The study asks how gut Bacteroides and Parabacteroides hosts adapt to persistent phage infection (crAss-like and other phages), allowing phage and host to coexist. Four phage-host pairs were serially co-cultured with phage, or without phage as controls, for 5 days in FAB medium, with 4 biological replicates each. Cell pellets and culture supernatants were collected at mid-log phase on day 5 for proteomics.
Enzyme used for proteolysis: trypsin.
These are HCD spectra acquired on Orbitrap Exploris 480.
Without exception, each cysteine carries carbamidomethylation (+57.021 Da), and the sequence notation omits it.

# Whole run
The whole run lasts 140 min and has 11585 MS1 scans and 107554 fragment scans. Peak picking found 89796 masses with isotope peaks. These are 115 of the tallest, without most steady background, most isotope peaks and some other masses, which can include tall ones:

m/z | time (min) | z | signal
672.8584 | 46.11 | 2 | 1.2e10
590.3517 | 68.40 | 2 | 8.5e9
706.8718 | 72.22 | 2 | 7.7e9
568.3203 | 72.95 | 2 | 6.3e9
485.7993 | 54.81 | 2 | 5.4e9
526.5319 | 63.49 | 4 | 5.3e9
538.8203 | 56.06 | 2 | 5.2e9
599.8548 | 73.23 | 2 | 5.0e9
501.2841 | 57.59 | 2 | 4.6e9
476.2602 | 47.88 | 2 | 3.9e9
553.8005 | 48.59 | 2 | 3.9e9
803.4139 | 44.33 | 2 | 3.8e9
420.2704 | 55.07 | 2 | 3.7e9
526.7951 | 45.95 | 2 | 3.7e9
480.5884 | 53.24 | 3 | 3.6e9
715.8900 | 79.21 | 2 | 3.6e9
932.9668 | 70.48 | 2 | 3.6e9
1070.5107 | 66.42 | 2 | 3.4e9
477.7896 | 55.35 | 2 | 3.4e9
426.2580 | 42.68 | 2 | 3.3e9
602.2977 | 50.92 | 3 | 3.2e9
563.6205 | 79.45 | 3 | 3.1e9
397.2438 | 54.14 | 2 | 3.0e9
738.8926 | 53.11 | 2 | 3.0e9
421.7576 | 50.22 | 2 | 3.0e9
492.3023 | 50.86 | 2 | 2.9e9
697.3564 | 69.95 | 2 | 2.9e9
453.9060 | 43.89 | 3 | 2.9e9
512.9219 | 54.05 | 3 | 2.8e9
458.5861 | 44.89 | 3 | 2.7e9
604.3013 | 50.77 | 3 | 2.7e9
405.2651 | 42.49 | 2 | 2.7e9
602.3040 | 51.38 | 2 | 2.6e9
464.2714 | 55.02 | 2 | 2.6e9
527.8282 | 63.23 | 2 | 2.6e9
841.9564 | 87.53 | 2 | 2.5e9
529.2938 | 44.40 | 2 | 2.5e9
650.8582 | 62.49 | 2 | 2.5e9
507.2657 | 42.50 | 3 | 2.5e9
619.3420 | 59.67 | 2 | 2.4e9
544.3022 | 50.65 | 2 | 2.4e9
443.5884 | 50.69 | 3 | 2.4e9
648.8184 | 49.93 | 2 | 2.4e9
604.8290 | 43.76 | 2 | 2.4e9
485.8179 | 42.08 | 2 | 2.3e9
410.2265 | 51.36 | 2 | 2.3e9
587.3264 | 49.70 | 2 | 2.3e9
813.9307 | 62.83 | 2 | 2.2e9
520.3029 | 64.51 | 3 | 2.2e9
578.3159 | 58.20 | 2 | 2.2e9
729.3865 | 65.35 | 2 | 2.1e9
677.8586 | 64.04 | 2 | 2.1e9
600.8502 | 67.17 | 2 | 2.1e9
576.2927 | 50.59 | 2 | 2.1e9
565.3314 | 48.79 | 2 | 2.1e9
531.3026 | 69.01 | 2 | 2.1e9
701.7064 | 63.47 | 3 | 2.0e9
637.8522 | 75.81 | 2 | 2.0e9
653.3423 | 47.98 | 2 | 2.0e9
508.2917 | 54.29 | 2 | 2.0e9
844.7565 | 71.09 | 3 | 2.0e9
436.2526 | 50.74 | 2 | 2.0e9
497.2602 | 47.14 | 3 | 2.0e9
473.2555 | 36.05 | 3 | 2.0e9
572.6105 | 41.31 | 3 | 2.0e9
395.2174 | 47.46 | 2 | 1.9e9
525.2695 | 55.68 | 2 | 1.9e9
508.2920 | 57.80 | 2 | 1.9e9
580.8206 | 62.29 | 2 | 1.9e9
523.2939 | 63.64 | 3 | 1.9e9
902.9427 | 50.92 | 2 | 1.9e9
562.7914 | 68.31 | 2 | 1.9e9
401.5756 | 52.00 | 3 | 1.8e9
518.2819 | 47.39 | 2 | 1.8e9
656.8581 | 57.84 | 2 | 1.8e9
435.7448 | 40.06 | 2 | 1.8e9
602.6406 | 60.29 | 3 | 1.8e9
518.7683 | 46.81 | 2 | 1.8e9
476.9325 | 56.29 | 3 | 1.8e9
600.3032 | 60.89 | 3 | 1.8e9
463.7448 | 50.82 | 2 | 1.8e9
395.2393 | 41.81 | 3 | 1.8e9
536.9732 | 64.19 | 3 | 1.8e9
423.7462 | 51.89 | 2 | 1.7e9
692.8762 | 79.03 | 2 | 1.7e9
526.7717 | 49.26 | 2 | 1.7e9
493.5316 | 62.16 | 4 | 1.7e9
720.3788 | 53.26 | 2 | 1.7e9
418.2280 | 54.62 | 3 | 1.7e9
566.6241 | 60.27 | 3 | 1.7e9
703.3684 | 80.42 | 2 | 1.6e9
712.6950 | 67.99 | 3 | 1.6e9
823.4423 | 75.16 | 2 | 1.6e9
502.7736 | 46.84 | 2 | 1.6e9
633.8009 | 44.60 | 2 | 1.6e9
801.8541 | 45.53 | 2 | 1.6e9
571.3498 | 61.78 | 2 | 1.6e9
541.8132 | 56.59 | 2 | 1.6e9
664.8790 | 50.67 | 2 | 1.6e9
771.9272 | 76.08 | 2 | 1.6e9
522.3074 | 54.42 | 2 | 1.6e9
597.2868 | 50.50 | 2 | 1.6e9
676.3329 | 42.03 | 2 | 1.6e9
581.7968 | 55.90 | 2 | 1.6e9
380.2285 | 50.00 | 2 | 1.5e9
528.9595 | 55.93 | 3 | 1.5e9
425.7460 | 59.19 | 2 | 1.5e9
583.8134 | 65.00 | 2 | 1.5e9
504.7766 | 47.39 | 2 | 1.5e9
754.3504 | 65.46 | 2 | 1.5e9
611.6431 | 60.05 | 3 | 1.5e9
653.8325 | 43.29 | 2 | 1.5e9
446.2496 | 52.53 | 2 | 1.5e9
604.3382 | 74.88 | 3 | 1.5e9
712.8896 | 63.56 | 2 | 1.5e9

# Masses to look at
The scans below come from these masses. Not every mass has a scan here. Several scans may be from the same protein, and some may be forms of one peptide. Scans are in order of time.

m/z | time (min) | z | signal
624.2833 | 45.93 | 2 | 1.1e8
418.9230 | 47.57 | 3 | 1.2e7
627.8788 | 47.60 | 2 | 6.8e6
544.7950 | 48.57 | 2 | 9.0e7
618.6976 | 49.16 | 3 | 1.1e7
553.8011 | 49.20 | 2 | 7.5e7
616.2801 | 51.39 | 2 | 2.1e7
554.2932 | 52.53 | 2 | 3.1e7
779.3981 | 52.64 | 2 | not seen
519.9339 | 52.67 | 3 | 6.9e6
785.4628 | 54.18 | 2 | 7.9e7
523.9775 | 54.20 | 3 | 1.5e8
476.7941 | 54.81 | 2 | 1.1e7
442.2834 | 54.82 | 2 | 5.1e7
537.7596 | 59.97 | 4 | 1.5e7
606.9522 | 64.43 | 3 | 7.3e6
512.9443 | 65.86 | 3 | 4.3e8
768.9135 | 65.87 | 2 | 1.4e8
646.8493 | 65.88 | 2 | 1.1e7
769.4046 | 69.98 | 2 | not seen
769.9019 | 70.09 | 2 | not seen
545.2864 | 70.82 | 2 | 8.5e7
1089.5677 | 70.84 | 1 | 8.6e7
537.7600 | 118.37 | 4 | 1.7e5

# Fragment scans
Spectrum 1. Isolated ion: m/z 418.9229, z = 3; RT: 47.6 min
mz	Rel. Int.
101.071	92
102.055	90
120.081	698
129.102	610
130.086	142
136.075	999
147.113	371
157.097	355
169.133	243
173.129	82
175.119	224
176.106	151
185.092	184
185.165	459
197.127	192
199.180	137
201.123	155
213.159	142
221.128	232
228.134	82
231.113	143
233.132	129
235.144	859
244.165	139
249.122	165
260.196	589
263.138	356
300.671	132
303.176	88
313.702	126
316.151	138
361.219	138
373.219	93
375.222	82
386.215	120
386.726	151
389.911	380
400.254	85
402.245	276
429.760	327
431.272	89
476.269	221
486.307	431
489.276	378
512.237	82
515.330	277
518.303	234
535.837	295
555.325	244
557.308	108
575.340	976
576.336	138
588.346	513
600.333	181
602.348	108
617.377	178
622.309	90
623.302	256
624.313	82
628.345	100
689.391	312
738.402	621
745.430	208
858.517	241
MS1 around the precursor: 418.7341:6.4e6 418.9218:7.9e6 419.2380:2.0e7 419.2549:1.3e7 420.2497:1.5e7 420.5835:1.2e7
Peak labels: {"y1 +R": 175.119, "y3 +GA": 303.176, "y4 +K": 431.272, "y5 +S": 518.303, "y6 +V": 617.377, "y7 +Q": 745.430, "y7++": 373.219, "y8 +L": 858.517, "y8++": 429.760, "y9++ +I": 486.307, "y10++ +V": 535.837, "y11+++ +P": 389.911, "b2 +SP": 185.092, "a2": 157.097, "imm(Q)": 101.071}
Best match: SPVILQVSKGAR
Est. probability: 99%
Source protein: fructose-bisphosphate aldolase (DW712_15390, A0A139KYC6, Bacteroides intestinalis)

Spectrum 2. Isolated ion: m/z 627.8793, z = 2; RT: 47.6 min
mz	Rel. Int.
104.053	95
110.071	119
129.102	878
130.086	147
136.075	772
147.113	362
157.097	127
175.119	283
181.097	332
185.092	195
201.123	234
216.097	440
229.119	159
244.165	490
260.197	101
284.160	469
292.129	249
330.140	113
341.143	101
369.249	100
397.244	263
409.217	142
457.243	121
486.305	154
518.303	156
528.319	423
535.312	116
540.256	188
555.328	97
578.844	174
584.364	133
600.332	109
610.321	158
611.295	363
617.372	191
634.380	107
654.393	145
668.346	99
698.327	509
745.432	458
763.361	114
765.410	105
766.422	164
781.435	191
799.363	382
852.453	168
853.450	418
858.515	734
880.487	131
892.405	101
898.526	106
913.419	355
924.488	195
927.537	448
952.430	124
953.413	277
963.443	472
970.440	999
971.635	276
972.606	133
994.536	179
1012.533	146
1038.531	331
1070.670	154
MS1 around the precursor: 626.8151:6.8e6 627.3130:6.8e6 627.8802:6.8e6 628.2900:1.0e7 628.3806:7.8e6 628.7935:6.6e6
The same neutral mass as scan 1, in a different charge state and at about the same time. Recurring here: that scan's b2, y1, y5, y6, y7, y8 and y9++.
Peak labels: {"y1 +R": 175.119, "y5": 518.303, "y6 +V": 617.372, "y7 +Q": 745.432, "y8 +L": 858.515, "y9++ +I": 486.305, "y10 +V": 1070.670, "y11++ +P": 584.364, "b2 +SP": 185.092, "b3 +V": 284.160, "b4 +I": 397.244, "a2": 157.097, "a4": 369.249}
Best match: SPVILQVSKGAR
Est. probability: 99%
Source protein: fructose-bisphosphate aldolase (DW712_15390, A0A139KYC6, Bacteroides intestinalis)
Apparently also in the isolation window: TNNASMVTSSLK (2+, m/z 626.81): y1 147.113, b2 216.097, y2 260.197, b3 330.140, y5 535.312, y6 634.380, y8 852.453

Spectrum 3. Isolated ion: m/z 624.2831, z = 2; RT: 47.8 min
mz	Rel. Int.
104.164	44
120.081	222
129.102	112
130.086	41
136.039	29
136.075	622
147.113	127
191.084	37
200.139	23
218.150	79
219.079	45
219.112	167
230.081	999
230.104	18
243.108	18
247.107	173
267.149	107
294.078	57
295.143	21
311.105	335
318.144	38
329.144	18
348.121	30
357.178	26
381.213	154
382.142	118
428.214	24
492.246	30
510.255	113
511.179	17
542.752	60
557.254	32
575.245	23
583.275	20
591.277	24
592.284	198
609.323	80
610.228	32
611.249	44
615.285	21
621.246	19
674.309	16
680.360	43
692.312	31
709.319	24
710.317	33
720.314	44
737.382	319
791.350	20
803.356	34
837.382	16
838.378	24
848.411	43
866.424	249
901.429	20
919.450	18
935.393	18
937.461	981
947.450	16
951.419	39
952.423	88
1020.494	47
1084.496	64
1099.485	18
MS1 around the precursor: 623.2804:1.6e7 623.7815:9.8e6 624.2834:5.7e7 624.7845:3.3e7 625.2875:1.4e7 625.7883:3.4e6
Peak labels: {"y1 +K": 147.113, "y2 +A": 218.150, "y3 +Y": 381.213, "y4 +E": 510.255, "y5 +V": 609.323, "y6 +A": 680.360, "y7 +G": 737.382, "y8 +E": 866.424, "y9 +A": 937.461, "y10 +M[Oxidation]": 1084.496, "y10++": 542.752, "b2 +YM[Oxidation]": 311.105, "b3 +A": 382.142, "b4 +E": 511.179, "y1-H2O": 129.102, "y1-NH3": 130.086, "y2-H2O": 200.139, "y4-H2O": 492.246, "y8-H2O": 848.411, "y9-H2O": 919.450, "y10-CH4SO": 1020.494, "b2-CH4SO": 247.107, "b3-CH4SO": 318.144, "b6-CH4SO": 575.245, "b7-CH4SO": 674.309, "b8-CH4SO": 803.356, "precursor-CH4SO++": 592.284, "int(M[Oxidation]A-CO)": 191.084, "int(M[Oxidation]A)": 219.079, "int(AEGA)": 329.144, "int(M[Oxidation]AE)": 348.121, "int(EGAV)": 357.178, "imm(Y)": 136.075}
Best match: YM[Oxidation]AEGAVEYAK
Est. probability: 99%
Source protein: fructose-bisphosphate aldolase (DW712_15390, A0A139KYC6, Bacteroides intestinalis)

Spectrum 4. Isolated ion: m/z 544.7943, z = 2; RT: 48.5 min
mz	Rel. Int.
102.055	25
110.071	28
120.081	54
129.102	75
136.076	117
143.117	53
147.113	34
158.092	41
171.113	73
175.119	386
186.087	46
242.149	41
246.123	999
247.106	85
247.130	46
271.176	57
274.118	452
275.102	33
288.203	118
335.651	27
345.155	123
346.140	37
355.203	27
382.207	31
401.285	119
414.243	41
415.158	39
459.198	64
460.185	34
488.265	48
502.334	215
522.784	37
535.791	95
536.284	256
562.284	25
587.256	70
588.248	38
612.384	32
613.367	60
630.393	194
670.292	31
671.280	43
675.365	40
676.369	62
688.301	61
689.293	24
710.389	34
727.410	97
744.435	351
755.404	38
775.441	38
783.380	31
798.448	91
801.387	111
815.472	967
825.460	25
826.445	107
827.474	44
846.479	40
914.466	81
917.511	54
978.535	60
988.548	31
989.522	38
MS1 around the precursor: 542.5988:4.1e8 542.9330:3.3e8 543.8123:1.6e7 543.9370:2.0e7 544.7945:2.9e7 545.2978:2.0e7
Peak labels: no ion series assigned
Best match: not identified

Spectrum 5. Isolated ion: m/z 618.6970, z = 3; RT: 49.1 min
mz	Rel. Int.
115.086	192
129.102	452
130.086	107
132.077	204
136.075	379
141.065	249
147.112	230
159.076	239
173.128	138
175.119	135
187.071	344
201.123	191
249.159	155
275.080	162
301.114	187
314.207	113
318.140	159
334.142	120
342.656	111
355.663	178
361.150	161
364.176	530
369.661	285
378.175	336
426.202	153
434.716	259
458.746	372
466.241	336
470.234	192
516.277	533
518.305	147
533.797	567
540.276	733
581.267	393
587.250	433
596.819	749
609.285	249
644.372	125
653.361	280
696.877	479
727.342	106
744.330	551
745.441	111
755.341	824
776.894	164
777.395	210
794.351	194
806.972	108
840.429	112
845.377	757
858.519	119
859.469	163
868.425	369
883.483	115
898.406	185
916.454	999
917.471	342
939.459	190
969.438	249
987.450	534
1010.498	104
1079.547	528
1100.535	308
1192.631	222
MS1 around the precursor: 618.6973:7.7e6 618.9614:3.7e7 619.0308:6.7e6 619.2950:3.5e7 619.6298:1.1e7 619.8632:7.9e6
Against scan 1, the neutral mass is about 599.32 Da heavier. Recurring here: that scan's y1, y5, y7 and y8.
Peak labels: {"y1 +R": 175.119, "y5": 518.305, "y7 +QV": 745.441, "y8 +L": 858.519, "y15++": 806.972, "b9": 883.483, "a2": 115.086}
Best match: AAVETKSPVILQVSKGAR
Est. probability: 90%
Source protein: fructose-bisphosphate aldolase (DW712_15390, A0A139KYC6, Bacteroides intestinalis)
Apparently also in the isolation window: NSDRNPALAATYDYQR (3+, m/z 618.96): y3 466.241, y4 581.267, b5 587.250, y5 744.330, b7 755.341, y6 845.377, b8 868.425, b9 939.459, y8 987.450, b10 1010.498, y9 1100.535

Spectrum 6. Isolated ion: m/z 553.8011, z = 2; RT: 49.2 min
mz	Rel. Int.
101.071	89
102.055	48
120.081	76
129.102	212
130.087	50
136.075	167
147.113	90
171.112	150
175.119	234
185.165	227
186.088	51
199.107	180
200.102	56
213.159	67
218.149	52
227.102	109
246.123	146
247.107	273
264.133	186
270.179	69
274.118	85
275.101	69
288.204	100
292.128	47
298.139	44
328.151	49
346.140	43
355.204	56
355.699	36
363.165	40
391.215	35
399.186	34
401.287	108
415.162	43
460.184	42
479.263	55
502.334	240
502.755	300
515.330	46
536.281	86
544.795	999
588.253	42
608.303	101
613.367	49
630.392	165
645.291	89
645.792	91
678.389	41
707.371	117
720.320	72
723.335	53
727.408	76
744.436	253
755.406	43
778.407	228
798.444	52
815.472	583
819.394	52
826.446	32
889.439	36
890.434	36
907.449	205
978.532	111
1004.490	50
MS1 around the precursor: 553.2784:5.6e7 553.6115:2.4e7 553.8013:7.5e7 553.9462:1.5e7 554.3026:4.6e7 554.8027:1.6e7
Peak labels: {"y1 +R": 175.119, "y2 +L": 288.204, "y3 +L": 401.287, "y4 +T": 502.334, "y5 +Q": 630.392, "y6 +N": 744.436, "y7 +A": 815.472, "y8 +Y": 978.532, "b2 +QY": 292.128, "b3 +A": 363.165, "b7": 819.394, "y5-NH3": 613.367, "y6-NH3": 727.408, "y7-NH3": 798.444, "b2-H2O": 274.118, "b2-NH3": 275.101, "b3-NH3": 346.140, "b4-NH3": 460.184, "a1": 101.071, "a2": 264.133, "precursor-H2O++": 544.795, "int(AN)": 186.088, "imm(Y)": 136.075}
Best match: QYANQTLLR
Est. probability: 99%
Source protein: fructose-bisphosphate aldolase (DW712_15390, A0A139KYC6, Bacteroides intestinalis)
Apparently also in the isolation window: TPEAVENFAK (2+, m/z 553.28): y1 147.113, b2 199.107, y2 218.149, b3 328.151, b4 399.186, y4 479.263, y5 608.303, y6 707.371, y7 778.407, y8 907.449

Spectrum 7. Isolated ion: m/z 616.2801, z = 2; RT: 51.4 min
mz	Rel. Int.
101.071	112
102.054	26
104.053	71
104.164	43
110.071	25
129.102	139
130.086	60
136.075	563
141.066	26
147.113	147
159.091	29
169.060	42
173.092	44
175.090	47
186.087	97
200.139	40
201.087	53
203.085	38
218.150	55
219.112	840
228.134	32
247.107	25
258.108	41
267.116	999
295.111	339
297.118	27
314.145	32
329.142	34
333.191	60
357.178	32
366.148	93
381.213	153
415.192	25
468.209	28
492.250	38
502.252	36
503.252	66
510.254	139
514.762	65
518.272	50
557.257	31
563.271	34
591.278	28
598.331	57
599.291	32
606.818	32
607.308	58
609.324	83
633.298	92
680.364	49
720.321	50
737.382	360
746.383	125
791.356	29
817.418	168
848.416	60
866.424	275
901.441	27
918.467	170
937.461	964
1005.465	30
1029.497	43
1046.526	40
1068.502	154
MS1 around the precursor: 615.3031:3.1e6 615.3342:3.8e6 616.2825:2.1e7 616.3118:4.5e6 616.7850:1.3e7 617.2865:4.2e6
Compared with scan 3, this peptide measures about 16.01 Da lighter. Shared peaks include that scan's y2, y3, y4, y5, y6, y7, y8 and y9. Moved by the same mass: scan 3's y10 to 1068.502.
Peak labels: {"y1 +K": 147.113, "y2 +A": 218.150, "y3 +Y": 381.213, "y4 +E": 510.254, "y5 +V": 609.324, "y6 +A": 680.364, "y7 +G": 737.382, "y8 +E": 866.424, "y9 +A": 937.461, "y10 +M": 1068.502, "b2 +YM": 295.111, "b3 +A": 366.148, "y1-H2O": 129.102, "y1-NH3": 130.086, "y2-H2O": 200.139, "y4-H2O": 492.250, "y8-H2O": 848.416, "a2": 267.116, "int(AE-CO)": 173.092, "int(MA-CO)": 175.090, "int(AE)": 201.087, "int(MA)": 203.085, "int(GAV)": 228.134, "int(AEG)": 258.108, "int(EGAV)": 357.178, "imm(E)": 102.054, "imm(M)": 104.053, "imm(Y)": 136.075}
Best match: YMAEGAVEYAK
Est. probability: 90%
Source protein: fructose-bisphosphate aldolase (DW712_15390, A0A139KYC6, Bacteroides intestinalis)
Apparently also in the isolation window: ANQTALDNAWK (2+, m/z 616.31): b2 186.087, b3 314.145, y2 333.191, b4 415.192, y4 518.272, y5 633.298, y6 746.383, y7 817.418, y8 918.467, y9 1046.526

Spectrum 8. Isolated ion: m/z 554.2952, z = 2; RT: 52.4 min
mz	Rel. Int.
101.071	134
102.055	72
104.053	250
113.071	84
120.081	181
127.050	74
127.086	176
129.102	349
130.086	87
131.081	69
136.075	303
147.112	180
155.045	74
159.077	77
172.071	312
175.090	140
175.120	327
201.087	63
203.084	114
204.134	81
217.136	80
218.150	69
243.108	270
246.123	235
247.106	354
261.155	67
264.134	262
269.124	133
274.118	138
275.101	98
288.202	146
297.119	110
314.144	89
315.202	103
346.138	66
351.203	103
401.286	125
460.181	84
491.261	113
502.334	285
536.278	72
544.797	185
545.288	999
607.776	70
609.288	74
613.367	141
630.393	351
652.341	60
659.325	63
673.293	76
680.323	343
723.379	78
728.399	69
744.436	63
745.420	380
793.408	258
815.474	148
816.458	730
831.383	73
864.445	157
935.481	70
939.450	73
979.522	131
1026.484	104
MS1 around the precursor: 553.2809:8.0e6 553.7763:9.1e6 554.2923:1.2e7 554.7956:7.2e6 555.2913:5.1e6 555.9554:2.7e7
Compared with scan 6, this peptide measures about 0.99 Da heavier. Shared peaks include scan 6's y1, y2, y3, y4 and y5. Moved by the same mass: scan 6's y6 to 745.420, y7 to 816.458, y8 to 979.522.
Peak labels: {"y1 +R": 175.120, "y2 +L": 288.202, "y3 +L": 401.286, "y4 +T": 502.334, "y5 +Q": 630.393, "y6 +N[Deamidated]": 745.420, "y7 +A": 816.458, "y8 +Y": 979.522, "y5-NH3": 613.367, "y6-NH3": 728.399, "b2-H2O": 274.118, "b2-NH3": 275.101, "b3-NH3": 346.138, "b4-H2O": 460.181, "a1": 101.071, "a2": 264.134, "precursor-H2O++": 545.288, "imm(Y)": 136.075}
Best match: QYAN[Deamidated]QTLLR
Est. probability: 99%
Source protein: fructose-bisphosphate aldolase (DW712_15390, A0A139KYC6, Bacteroides intestinalis)

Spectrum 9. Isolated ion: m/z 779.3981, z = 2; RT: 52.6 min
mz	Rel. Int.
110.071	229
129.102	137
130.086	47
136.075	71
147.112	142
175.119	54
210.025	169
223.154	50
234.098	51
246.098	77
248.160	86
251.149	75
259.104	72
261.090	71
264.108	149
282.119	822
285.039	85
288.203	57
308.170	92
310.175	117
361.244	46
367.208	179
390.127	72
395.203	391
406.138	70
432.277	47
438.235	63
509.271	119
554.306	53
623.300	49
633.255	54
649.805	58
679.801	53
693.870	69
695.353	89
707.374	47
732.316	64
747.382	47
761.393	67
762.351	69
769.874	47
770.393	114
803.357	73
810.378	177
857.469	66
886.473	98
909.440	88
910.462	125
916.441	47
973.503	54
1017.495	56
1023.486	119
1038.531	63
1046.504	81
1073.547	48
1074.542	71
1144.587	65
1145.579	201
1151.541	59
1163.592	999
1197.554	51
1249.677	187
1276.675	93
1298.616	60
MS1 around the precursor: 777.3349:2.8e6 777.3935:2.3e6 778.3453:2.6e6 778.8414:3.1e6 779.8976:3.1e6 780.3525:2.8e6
Peak labels: {"y1 +K": 147.112, "y2 +T": 248.160, "y3 +L": 361.244, "y4 +A": 432.277, "y10": 1163.592, "y11 +L": 1276.675, "y12++ +H": 707.374, "b3 +GSH": 282.119, "b4 +L": 395.203, "b11": 1197.554, "y1-H2O": 129.102, "y1-NH3": 130.086, "y10-H2O": 1145.579, "b3-H2O": 264.108, "a4": 367.208, "precursor-H2O++": 770.393, "int(HL-CO)": 223.154, "int(HL)": 251.149, "int(PYEENV)": 732.316, "imm(H)": 110.071, "imm(Y)": 136.075}
Best match: GSHLPYEENVALTK
Est. probability: 99%
Source protein: fructose-bisphosphate aldolase (DW712_15390, A0A139KYC6, Bacteroides intestinalis)

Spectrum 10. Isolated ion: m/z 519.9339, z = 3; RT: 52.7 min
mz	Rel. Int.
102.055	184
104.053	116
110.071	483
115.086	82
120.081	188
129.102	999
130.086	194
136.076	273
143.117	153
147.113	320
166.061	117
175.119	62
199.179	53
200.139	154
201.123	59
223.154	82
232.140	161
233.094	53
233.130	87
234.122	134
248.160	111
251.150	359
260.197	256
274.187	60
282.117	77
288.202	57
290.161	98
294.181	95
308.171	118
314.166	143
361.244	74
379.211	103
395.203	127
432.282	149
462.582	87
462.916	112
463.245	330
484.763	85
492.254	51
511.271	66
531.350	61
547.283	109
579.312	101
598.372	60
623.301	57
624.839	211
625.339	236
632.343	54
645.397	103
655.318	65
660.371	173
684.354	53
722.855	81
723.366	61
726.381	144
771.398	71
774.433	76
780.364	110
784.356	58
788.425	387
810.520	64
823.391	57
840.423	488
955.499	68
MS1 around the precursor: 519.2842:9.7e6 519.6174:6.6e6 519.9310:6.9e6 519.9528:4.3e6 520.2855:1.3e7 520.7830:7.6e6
Same neutral mass as scan 9, at another charge and at about the same time. Shared peaks include that scan's b3, b4, y1, y2, y3 and y4.
Peak labels: {"y1 +K": 147.113, "y2 +T": 248.160, "y3 +L": 361.244, "y4 +A": 432.282, "y5 +V": 531.350, "y6 +N": 645.397, "y7 +E": 774.433, "b3 +GSH": 282.117, "b4 +L": 395.203, "b5 +P": 492.254, "b6 +Y": 655.318, "b7 +E": 784.356, "y1-H2O": 129.102, "y1-NH3": 130.086, "y7-NH3++": 379.211, "imm(E)": 102.055, "imm(H)": 110.071, "imm(Y)": 136.076}
Best match: GSHLPYEENVALTK
Est. probability: 99%
Source protein: fructose-bisphosphate aldolase (DW712_15390, A0A139KYC6, Bacteroides intestinalis)

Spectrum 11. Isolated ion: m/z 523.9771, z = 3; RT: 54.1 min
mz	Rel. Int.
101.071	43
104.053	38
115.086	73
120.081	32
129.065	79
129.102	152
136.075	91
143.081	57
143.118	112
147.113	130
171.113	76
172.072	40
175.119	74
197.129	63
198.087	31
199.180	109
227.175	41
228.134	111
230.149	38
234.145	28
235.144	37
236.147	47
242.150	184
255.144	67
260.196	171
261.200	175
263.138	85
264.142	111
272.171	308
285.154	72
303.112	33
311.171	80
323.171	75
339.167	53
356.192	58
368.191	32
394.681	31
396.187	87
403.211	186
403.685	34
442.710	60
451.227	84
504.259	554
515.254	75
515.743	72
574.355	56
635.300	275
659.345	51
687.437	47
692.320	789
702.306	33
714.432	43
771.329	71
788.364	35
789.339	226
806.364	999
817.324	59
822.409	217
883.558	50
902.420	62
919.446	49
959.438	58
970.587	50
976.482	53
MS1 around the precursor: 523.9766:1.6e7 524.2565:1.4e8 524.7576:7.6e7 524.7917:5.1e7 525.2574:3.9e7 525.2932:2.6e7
Peak labels: {"y1 +K": 147.113, "y2 +S": 234.145, "y5 +LQV": 574.355, "y6 +I": 687.437, "y8 +PV": 883.558, "y9 +S": 970.587, "y13++": 714.432, "b2 +AA": 143.081, "b3 +V": 242.150, "y1-H2O": 129.102, "a2": 115.086, "imm(Q)": 101.071}
Best match: AAVETKSPVILQVSK
Est. probability: 90%
Source protein: fructose-bisphosphate aldolase (DW712_15390, A0A139KYC6, Bacteroides intestinalis)
Apparently also in the isolation window: AGLNGMTMPR (2+, m/z 524.26): b2 129.065, y1 175.119, y2 272.171, b4 356.192, y3 403.211, y4 504.259, y5 635.300, y6 692.320, y7 806.364, y8 919.446

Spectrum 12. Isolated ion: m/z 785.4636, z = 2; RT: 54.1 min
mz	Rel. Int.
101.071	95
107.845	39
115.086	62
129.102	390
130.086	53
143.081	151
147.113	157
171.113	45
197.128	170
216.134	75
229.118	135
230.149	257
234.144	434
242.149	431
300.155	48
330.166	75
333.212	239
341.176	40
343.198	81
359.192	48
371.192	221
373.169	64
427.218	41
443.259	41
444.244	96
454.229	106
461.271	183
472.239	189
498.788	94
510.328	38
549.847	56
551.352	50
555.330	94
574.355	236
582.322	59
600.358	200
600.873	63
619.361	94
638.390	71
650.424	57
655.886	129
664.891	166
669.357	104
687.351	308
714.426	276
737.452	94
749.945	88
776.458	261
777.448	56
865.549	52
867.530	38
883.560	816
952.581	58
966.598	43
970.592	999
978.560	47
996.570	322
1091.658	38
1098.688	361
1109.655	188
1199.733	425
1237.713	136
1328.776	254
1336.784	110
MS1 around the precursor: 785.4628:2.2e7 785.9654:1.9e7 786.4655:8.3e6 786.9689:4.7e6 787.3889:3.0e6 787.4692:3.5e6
Same neutral mass as scan 11, in a different charge state and at about the same time. Shared peaks include that scan's b2, b3, y1, y2, y5, y8, y9 and y13++.
Peak labels: {"y1 +K": 147.113, "y2 +S": 234.144, "y3 +V": 333.212, "y4 +Q": 461.271, "y5 +L": 574.355, "y8 +PVI": 883.560, "y9 +S": 970.592, "y10 +K": 1098.688, "y10++": 549.847, "y11 +T": 1199.733, "y12 +E": 1328.776, "y12++": 664.891, "y13++ +V": 714.426, "y14++ +A": 749.945, "b2 +AA": 143.081, "b3 +V": 242.149, "b4 +E": 371.192, "b5 +T": 472.239, "b10": 996.570, "b10++": 498.788, "b11 +L": 1109.655, "b11++": 555.330, "b12 +Q": 1237.713, "b12++": 619.361, "b13 +V": 1336.784, "y1-H2O": 129.102, "y1-NH3": 130.086, "y2-H2O": 216.134, "y4-H2O": 443.259, "y4-NH3": 444.244, "y8-H2O": 865.549, "y9-H2O": 952.581, "y12-H2O++": 655.886, "b5-H2O": 454.229, "b6-H2O": 582.322, "b7-H2O": 669.357, "b10-H2O": 978.560, "a2": 115.086, "a4": 343.198, "precursor-H2O++": 776.458, "int(AV)": 171.113, "int(PV)": 197.128, "int(VE)": 229.118, "int(TK)": 230.149, "int(AVE)": 300.155, "int(VET)": 330.166, "int(ETK)": 359.192, "int(PVILQ)": 551.352, "int(PVILQV)": 650.424, "imm(Q)": 101.071}
Best match: AAVETKSPVILQVSK
Est. probability: 99%
Source protein: fructose-bisphosphate aldolase (DW712_15390, A0A139KYC6, Bacteroides intestinalis)

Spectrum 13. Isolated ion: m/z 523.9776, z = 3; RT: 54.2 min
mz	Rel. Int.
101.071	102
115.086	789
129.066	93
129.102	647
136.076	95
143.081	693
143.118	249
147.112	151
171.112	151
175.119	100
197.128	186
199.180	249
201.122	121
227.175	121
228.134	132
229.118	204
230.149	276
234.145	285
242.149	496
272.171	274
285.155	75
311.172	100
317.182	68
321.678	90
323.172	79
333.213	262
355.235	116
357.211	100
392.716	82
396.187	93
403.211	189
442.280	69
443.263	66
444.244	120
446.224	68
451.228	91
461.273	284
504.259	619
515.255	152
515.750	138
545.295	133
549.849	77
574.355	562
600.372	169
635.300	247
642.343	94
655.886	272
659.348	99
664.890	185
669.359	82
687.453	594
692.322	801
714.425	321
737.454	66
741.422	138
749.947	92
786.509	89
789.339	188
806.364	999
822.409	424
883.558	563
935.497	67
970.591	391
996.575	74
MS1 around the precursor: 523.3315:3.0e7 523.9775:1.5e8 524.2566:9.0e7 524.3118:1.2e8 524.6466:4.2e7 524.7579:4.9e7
Same precursor as scan 11 and at about the same time. Recurring here: that scan's b2, b3, y1, y2, y5, y8, y9 and y13++.
Peak labels: {"y1 +K": 147.112, "y2 +S": 234.145, "y3 +V": 333.213, "y4 +Q": 461.273, "y5 +L": 574.355, "y7 +VI": 786.509, "y8 +P": 883.558, "y8++": 442.280, "y9 +S": 970.591, "y10++ +K": 549.849, "y11++ +T": 600.372, "y12++ +E": 664.890, "y13++ +V": 714.425, "y14++ +A": 749.947, "b2 +AA": 143.081, "b3 +V": 242.149, "b8++": 392.716, "b10 +VI": 996.575, "y1-H2O": 129.102, "y4-H2O": 443.263, "y4-NH3": 444.244, "y12-H2O++": 655.886, "y14-NH3++": 741.422, "b7-H2O": 669.359, "a2": 115.086, "int(AV-CO)": 143.118, "int(AV)": 171.112, "int(PV)": 197.128, "int(IL-CO)": 199.180, "int(VE-CO)": 201.122, "int(IL)": 227.175, "int(QV)": 228.134, "int(VE)": 229.118, "int(TK)": 230.149, "int(TKS)": 317.182, "int(ILQ)": 355.235, "int(ETKS)": 446.224, "imm(Q)": 101.071}
Best match: AAVETKSPVILQVSK
Est. probability: 99%
Source protein: fructose-bisphosphate aldolase (DW712_15390, A0A139KYC6, Bacteroides intestinalis)
Apparently also in the isolation window: AGLNGMTMPR (2+, m/z 524.26): b2 129.066, y1 175.119, y2 272.171, y3 403.211, y4 504.259, y5 635.300, y6 692.322, y7 806.364

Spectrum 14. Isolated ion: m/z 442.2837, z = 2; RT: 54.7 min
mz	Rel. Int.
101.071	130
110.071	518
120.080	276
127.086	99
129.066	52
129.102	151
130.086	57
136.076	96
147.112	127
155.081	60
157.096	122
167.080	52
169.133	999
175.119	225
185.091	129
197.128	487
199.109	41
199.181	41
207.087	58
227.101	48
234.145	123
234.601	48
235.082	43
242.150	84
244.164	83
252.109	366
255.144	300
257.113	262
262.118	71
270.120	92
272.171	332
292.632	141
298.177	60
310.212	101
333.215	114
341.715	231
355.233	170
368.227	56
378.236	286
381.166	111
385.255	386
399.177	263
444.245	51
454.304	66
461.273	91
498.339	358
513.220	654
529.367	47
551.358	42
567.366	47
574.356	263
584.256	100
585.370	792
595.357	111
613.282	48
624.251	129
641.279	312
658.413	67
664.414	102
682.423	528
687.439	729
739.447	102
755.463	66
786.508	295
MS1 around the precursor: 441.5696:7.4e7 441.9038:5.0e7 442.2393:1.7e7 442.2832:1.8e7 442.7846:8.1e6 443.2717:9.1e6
Relative to scan 11, this peptide measures about 686.36 Da lighter. Shared peaks include scan 11's y1, y2, y5 and y6.
Peak labels: {"y1 +K": 147.112, "y2 +S": 234.145, "y3 +V": 333.215, "y4 +Q": 461.273, "y5 +L": 574.356, "y6 +I": 687.439, "y7 +V": 786.508, "b2 +PV": 197.128, "b3 +I": 310.212, "b5 +LQ": 551.358, "y1-H2O": 129.102, "y1-NH3": 130.086, "y4-NH3": 444.245, "a2": 169.133, "int(ILQ)": 355.233, "int(VILQ)": 454.304, "imm(Q)": 101.071}
Best match: PVILQVSK
Est. probability: 99%
Source protein: fructose-bisphosphate aldolase (DW712_15390, A0A139KYC6, Bacteroides intestinalis)

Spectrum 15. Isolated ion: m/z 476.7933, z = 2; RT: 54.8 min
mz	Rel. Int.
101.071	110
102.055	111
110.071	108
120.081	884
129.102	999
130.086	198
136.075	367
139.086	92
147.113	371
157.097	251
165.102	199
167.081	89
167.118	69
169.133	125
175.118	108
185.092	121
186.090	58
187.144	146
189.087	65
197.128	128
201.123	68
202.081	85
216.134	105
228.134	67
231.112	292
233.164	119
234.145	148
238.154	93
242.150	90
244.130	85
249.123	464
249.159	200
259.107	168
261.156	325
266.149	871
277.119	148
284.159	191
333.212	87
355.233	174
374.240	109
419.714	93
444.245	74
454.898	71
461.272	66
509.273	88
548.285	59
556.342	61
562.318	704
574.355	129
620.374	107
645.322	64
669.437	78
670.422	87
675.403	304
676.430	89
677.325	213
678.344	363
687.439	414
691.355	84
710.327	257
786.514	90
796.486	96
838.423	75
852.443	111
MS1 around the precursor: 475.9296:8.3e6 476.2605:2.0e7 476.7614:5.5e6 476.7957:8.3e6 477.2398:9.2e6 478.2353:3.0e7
Against scan 14, this peptide measures about 69.02 Da heavier. The two peak together, so the shorter may have broken off the longer in the ion source. Shared peaks include scan 14's y1, y2, y3, y4, y5, y6 and y7. Moved by the same mass: scan 14's b2 to 266.149 (b3 here), b5 to 620.374 (b6 here).
Peak labels: {"y1 +K": 147.113, "y2 +S": 234.145, "y3 +V": 333.212, "y4 +Q": 461.272, "y5 +L": 574.355, "y6 +I": 687.439, "y7 +V": 786.514, "b2 +S[Dehydrated]P": 167.081, "b3 +V": 266.149, "b6 +ILQ": 620.374, "y1-H2O": 129.102, "y1-NH3": 130.086, "y2-H2O": 216.134, "y4-NH3": 444.245, "y5-H2O": 556.342, "a2": 139.086, "a3": 238.154, "int(ILQ)": 355.233, "imm(Q)": 101.071}
Best match: S[Dehydrated]PVILQVSK
Est. probability: 85%
Alternative assignments: something unlisted, 15%
Source protein: fructose-bisphosphate aldolase (DW712_15390, A0A139KYC6, Bacteroides intestinalis)

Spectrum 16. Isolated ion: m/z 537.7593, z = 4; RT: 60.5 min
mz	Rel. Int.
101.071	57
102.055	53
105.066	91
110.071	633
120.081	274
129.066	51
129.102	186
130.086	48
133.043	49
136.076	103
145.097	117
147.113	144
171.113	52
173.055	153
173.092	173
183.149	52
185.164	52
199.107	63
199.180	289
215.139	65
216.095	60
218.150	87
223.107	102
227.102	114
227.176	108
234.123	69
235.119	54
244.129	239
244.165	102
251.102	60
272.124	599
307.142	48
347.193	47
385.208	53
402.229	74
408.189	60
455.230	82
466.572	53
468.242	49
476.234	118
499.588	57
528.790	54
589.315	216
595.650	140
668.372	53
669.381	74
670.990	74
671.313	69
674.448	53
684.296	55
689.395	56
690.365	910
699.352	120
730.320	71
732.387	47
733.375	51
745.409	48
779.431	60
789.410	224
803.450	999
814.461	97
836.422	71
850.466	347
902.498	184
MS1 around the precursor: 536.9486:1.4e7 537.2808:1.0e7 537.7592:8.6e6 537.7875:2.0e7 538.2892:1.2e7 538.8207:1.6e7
Peak labels: {"y1 +K": 147.113, "y2 +C": 307.142, "y3 +T": 408.189, "y5 +FE": 684.296, "y12++": 730.320, "y17+++": 670.990, "b2 +HP": 235.119, "b6": 689.395, "b12+++": 455.230, "y1-H2O": 129.102, "y1-NH3": 130.086, "imm(E)": 102.055, "imm(H)": 110.071, "imm(F)": 120.081, "imm(C(cam))": 133.043}
Best match: HPEIVLHLDHGDTFETCK
Est. probability: 90%
Source protein: fructose-bisphosphate aldolase (DW712_15390, A0A139KYC6, Bacteroides intestinalis)

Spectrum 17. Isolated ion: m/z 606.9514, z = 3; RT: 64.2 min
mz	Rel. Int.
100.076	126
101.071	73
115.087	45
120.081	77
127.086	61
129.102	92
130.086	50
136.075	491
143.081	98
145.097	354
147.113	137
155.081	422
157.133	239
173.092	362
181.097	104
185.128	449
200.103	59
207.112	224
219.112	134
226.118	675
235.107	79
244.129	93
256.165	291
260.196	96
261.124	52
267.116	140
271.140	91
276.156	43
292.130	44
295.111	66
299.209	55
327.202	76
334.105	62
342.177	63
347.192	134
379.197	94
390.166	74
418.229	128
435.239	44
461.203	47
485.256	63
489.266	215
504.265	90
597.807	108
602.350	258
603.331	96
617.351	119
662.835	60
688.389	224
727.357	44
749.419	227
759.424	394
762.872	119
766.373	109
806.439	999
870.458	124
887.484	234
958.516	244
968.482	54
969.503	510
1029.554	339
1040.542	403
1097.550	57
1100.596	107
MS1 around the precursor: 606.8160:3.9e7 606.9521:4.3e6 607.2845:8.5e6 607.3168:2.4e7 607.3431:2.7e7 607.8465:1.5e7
Against scan 7, this peptide measures about 587.29 Da heavier. Shared peaks include scan 7's b2 and y1. Moved by the same mass: that scan's y3 to 968.482 (y8 here), y4 to 1097.550 (y9 here).
Peak labels: {"y1 +K": 147.113, "y8": 968.482, "y9 +E": 1097.550, "y12++ +GAV": 662.835, "y13++ +E": 727.357, "y14++ +A": 762.872, "b2 +YM": 295.111, "y1-H2O": 129.102, "y1-NH3": 130.086, "a2": 267.116, "imm(Y)": 136.075}
Best match: YMAEGAVEYAKELGCK
Est. probability: 90%
Source protein: fructose-bisphosphate aldolase (DW712_15390, A0A139KYC6, Bacteroides intestinalis)
Apparently also in the isolation window: LAAAQAAIEDLK (2+, m/z 607.34): b2 185.128, b3 256.165, y2 260.196, b4 327.202, y4 504.265, y5 617.351, y6 688.389, y7 759.424, y8 887.484, y9 958.516, y10 1029.554, y11 1100.596

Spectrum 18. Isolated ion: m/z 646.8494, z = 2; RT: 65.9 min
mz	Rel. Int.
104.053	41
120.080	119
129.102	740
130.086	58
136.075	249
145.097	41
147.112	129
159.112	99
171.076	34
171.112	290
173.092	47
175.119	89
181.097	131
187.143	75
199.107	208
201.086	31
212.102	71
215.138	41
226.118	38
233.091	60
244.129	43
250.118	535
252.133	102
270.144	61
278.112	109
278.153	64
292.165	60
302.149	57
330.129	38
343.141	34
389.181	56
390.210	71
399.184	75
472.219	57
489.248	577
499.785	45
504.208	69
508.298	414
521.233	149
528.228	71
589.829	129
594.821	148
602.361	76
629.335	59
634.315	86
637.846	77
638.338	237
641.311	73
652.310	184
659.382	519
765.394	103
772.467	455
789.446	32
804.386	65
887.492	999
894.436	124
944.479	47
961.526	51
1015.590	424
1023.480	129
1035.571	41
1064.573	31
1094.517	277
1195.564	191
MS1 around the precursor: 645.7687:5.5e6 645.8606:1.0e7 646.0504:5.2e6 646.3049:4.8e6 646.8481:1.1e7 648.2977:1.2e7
Peak labels: {"y1 +R": 175.119, "y3 +NT": 390.210, "y5 +LV": 602.361, "y6 +G": 659.382, "y7 +L": 772.467, "y8 +D": 887.492, "y9 +K": 1015.590, "y9++": 508.298, "y10++ +Y": 589.829, "b2 +NY": 278.112, "b4 +KD": 521.233, "b5 +L": 634.315, "y9-NH3++": 499.785, "b3-NH3": 389.181, "b4-NH3": 504.208, "a2": 250.118, "precursor-H2O++": 637.846, "precursor-NH3++": 638.338, "int(LG)": 171.112, "int(KD)": 244.129, "int(YK)": 292.165, "imm(Y)": 136.075}
Best match: NYKDLGLVNTR
Est. probability: 99%
Source protein: fructose-bisphosphate aldolase (DW712_15390, A0A139KYC6, Bacteroides intestinalis)

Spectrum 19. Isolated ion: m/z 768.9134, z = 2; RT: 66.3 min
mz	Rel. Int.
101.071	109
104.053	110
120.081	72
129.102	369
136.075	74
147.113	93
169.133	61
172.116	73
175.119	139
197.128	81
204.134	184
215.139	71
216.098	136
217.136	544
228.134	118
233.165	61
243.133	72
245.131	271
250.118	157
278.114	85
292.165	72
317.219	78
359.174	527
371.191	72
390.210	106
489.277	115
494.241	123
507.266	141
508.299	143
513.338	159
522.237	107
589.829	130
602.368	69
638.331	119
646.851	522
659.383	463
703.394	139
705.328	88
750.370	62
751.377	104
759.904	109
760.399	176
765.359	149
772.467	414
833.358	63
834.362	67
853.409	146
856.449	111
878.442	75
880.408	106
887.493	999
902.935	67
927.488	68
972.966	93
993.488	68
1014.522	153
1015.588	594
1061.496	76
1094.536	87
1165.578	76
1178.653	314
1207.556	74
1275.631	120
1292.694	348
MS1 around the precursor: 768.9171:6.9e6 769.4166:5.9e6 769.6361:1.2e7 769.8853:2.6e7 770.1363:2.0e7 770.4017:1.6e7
Compared with scan 18, this peptide measures about 244.13 Da heavier. The two peak together, so the shorter may have broken off the longer in the ion source. Shared peaks include that scan's y3, y5, y6, y7, y8, y9, y9++ and y10++. Shifted by that mass: scan 18's b2 to 522.237 (b4 here), b4 to 765.359 (b6 here), b5 to 878.442 (b7 here).
Peak labels: {"y1 +R": 175.119, "y3 +NT": 390.210, "y4 +V": 489.277, "y5 +L": 602.368, "y6 +G": 659.383, "y7 +L": 772.467, "y8 +D": 887.493, "y9 +K": 1015.588, "y9++": 508.299, "y10 +Y": 1178.653, "y10++": 589.829, "y11 +N": 1292.694, "y11++": 646.851, "y12++ +I": 703.394, "b2 +MI": 245.131, "b3 +N": 359.174, "b4 +Y": 522.237, "b6 +KD": 765.359, "b7 +L": 878.442, "a2": 217.136, "a4": 494.241, "precursor-H2O++": 759.904, "precursor-NH3++": 760.399, "int(IN)": 228.134, "int(NY-CO)": 250.118, "int(NY)": 278.114, "int(YK)": 292.165, "imm(M)": 104.053, "imm(Y)": 136.075}
Best match: MINYKDLGLVNTR
Est. probability: 99%
Source protein: fructose-bisphosphate aldolase (DW712_15390, A0A139KYC6, Bacteroides intestinalis)
Apparently also in the isolation window: SQAEKVGDNYDKIEQVASVSANNDPVIGK (4+, m/z 769.63): y1 147.113, y2 204.134, b2 216.098, y3 317.219, y5 513.338, y8 856.449, y9 927.488, y10 1014.522

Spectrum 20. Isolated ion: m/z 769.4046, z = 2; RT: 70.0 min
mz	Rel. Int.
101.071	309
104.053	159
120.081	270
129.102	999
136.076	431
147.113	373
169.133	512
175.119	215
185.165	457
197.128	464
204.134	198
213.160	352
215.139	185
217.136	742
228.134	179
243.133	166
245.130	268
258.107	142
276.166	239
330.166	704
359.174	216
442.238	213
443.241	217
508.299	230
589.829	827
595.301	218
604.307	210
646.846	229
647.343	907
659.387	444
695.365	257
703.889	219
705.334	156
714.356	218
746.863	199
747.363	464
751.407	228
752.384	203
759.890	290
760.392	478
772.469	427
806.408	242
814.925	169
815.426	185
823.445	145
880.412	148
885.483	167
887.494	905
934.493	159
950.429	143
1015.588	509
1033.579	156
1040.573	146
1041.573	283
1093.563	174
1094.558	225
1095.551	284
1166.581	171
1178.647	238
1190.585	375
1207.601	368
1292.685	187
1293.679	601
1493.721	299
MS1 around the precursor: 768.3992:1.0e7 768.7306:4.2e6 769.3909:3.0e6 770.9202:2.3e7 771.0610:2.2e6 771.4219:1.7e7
Against scan 19, the neutral mass is about 0.98 Da heavier. Recurring here: that scan's y1, y6, y7, y8, y9, y9++, y10 and y10++. Moved by the same mass, divided by the ion's charge: that scan's y11 to 1293.679, y11++ to 647.343, y12++ to 703.889.
Peak labels: {"y1 +R": 175.119, "y2 +T": 276.166, "y6": 659.387, "y7 +L": 772.469, "y8 +D": 887.494, "y9 +K": 1015.588, "y9++": 508.299, "y10 +Y": 1178.647, "y10++": 589.829, "y11 +N[Deamidated]": 1293.679, "y11++": 647.343, "y12++ +I": 703.889, "b2 +MI": 245.130, "y12-NH3++": 695.365, "a2": 217.136, "precursor-H2O++": 760.392, "imm(M)": 104.053, "imm(Y)": 136.076}
Best match: MIN[Deamidated]YKDLGLVNTR
Est. probability: 99%
Source protein: fructose-bisphosphate aldolase (DW712_15390, A0A139KYC6, Bacteroides intestinalis)

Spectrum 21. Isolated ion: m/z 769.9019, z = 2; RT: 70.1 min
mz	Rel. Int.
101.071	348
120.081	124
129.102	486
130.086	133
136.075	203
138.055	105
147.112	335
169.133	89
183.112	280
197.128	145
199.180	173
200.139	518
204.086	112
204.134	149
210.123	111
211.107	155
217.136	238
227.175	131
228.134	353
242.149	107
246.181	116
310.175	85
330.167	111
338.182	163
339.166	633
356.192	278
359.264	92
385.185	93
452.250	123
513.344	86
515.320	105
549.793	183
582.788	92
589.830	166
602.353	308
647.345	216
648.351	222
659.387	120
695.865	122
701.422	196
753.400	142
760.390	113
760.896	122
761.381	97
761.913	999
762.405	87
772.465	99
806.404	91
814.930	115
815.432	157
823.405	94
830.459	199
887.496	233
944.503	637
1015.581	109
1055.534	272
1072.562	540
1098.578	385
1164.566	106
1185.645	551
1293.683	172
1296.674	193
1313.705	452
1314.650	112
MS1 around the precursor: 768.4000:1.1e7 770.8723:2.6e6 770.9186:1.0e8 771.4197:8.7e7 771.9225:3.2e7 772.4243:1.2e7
Compared with scan 18, this peptide measures about 246.11 Da heavier. The peaks in common include scan 18's y5, y6, y7, y8, y9 and y10++.
Peak labels: {"y5": 602.353, "y6 +G": 659.387, "y7 +L": 772.465, "y8 +D": 887.496, "y9 +K": 1015.581, "y10++ +Y": 589.830, "b2-CH4SO": 183.112, "precursor-H2O++": 760.896, "precursor-NH3++": 761.381, "imm(Y)": 136.075}
Best match: M[Oxidation]VNYKDLGLVNTR
Est. probability: 90%
Source protein: a variant or close relative of fructose-bisphosphate aldolase (DW712_15390, A0A139KYC6, Bacteroides intestinalis)

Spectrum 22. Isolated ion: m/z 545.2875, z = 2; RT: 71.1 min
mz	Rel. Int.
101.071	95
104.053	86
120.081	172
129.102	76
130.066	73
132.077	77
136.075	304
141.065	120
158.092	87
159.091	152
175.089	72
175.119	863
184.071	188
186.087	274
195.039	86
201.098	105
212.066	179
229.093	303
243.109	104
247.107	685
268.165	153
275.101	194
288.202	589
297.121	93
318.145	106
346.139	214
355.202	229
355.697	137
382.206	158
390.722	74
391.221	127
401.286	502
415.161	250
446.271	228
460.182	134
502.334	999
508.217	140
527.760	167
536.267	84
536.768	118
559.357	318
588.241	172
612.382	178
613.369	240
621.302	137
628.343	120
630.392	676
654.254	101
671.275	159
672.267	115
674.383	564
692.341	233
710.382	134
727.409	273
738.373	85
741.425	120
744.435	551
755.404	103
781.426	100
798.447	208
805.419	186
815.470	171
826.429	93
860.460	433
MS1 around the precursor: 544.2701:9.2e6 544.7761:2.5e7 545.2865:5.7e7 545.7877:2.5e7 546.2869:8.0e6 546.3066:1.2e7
Compared with scan 6, the neutral mass is about 17.03 Da lighter. Shared peaks include that scan's y1, y2, y3, y4, y5, y6 and y7. Moved by the same mass: that scan's b2 to 275.101, b3 to 346.139.
Peak labels: {"y1 +R": 175.119, "y2 +L": 288.202, "y3 +L": 401.286, "y4 +T": 502.334, "y5 +Q": 630.392, "y6 +N": 744.435, "y7 +A": 815.470, "b2 +[Gln->pyro-Glu]-QY": 275.101, "b3 +A": 346.139, "b4 +N": 460.182, "b5 +Q": 588.241, "y1-NH3": 158.092, "y5-H2O": 612.382, "y5-NH3": 613.369, "y6-NH3": 727.409, "y7-NH3": 798.447, "b6-H2O": 671.275, "b6-NH3": 672.267, "a2": 247.107, "a3": 318.145, "precursor-NH3++": 536.768, "int(AN)": 186.087, "int(NQ)": 243.109, "imm(Q)": 101.071, "imm(Y)": 136.075}
Best match: [Gln->pyro-Glu]-QYANQTLLR
Est. probability: 99%
Source protein: fructose-bisphosphate aldolase (DW712_15390, A0A139KYC6, Bacteroides intestinalis)
Apparently also in the isolation window: ATILALGEM[Oxidation]R (2+, m/z 545.80): y4 508.217, y5 621.302, y6 692.341, y7 805.419

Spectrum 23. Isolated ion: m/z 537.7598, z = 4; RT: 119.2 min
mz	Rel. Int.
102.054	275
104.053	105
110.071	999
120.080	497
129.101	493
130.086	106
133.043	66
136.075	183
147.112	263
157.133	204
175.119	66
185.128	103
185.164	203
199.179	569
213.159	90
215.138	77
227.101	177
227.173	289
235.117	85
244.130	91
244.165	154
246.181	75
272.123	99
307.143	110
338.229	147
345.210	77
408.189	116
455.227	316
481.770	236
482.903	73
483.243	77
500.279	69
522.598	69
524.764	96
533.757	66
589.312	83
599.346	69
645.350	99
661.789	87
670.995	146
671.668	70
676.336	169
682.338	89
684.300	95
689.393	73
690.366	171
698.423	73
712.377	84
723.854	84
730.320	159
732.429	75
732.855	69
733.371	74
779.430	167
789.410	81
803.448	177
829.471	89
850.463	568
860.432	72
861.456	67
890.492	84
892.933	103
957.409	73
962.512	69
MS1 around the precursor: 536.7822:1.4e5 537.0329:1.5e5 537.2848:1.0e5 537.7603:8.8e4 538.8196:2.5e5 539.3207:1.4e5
The same precursor as scan 16, but 59 min later. Shared peaks include that scan's b6, b12+++, y1, y2, y3, y5, y12++ and y17+++.
Peak labels: {"y1 +K": 147.112, "y2 +C": 307.143, "y3 +T": 408.189, "y5 +FE": 684.300, "y8 +GDT": 957.409, "y11++ +LDH": 661.789, "y12++ +H": 730.320, "y15++ +IVL": 892.933, "y17+++ +PE": 670.995, "b2 +HP": 235.117, "b6": 689.393, "b12++": 682.338, "b12+++": 455.227, "b13++ +T": 732.855, "y1-H2O": 129.101, "y1-NH3": 130.086, "b13-H2O++": 723.854, "imm(E)": 102.054, "imm(H)": 110.071, "imm(F)": 120.080, "imm(C(cam))": 133.043}
Best match: HPEIVLHLDHGDTFETCK
Est. probability: 99%
Source protein: fructose-bisphosphate aldolase (DW712_15390, A0A139KYC6, Bacteroides intestinalis)

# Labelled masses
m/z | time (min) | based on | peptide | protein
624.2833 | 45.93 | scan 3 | YM[Oxidation]AEGAVEYAK | fructose-bisphosphate aldolase (A0A139KYC6)
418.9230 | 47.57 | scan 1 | SPVILQVSKGAR | fructose-bisphosphate aldolase (A0A139KYC6)
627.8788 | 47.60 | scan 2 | SPVILQVSKGAR | fructose-bisphosphate aldolase (A0A139KYC6)
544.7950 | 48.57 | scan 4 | unlabelled | -
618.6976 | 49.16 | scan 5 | AAVETKSPVILQVSKGAR | fructose-bisphosphate aldolase (A0A139KYC6)
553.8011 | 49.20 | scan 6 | QYANQTLLR | fructose-bisphosphate aldolase (A0A139KYC6)
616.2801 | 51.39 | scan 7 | YMAEGAVEYAK | fructose-bisphosphate aldolase (A0A139KYC6)
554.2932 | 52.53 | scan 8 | QYAN[Deamidated]QTLLR | fructose-bisphosphate aldolase (A0A139KYC6)
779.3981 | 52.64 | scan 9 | GSHLPYEENVALTK | fructose-bisphosphate aldolase (A0A139KYC6)
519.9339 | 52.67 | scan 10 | GSHLPYEENVALTK | fructose-bisphosphate aldolase (A0A139KYC6)
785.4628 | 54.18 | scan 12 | AAVETKSPVILQVSK | fructose-bisphosphate aldolase (A0A139KYC6)
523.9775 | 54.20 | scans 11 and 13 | AAVETKSPVILQVSK | fructose-bisphosphate aldolase (A0A139KYC6)
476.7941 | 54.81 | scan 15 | S[Dehydrated]PVILQVSK | fructose-bisphosphate aldolase (A0A139KYC6)
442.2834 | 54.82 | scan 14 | PVILQVSK | fructose-bisphosphate aldolase (A0A139KYC6)
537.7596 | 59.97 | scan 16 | HPEIVLHLDHGDTFETCK | fructose-bisphosphate aldolase (A0A139KYC6)
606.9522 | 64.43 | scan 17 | YMAEGAVEYAKELGCK | fructose-bisphosphate aldolase (A0A139KYC6)
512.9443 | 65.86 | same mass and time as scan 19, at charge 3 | MINYKDLGLVNTR | fructose-bisphosphate aldolase (A0A139KYC6)
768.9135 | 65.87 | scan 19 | MINYKDLGLVNTR | fructose-bisphosphate aldolase (A0A139KYC6)
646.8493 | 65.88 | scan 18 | NYKDLGLVNTR | fructose-bisphosphate aldolase (A0A139KYC6)
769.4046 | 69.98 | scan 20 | MIN[Deamidated]YKDLGLVNTR | fructose-bisphosphate aldolase (A0A139KYC6)
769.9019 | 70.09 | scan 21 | M[Oxidation]VNYKDLGLVNTR | a variant or close relative of fructose-bisphosphate aldolase (A0A139KYC6)
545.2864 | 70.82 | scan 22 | [Gln->pyro-Glu]-QYANQTLLR | fructose-bisphosphate aldolase (A0A139KYC6)
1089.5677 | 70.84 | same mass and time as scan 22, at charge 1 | [Gln->pyro-Glu]-QYANQTLLR | fructose-bisphosphate aldolase (A0A139KYC6)
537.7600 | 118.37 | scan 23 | HPEIVLHLDHGDTFETCK | fructose-bisphosphate aldolase (A0A139KYC6)

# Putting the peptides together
- Scans 1, 2, 3, 5, 6, 7, 8, 9, 10, 11, 12, 13, 14, 15, 16, 17, 18, 19, 20, 21, 22 and 23: 13 peptides of fructose-bisphosphate aldolase (DW712_15390, A0A139KYC6, Bacteroides intestinalis) or of its close relatives.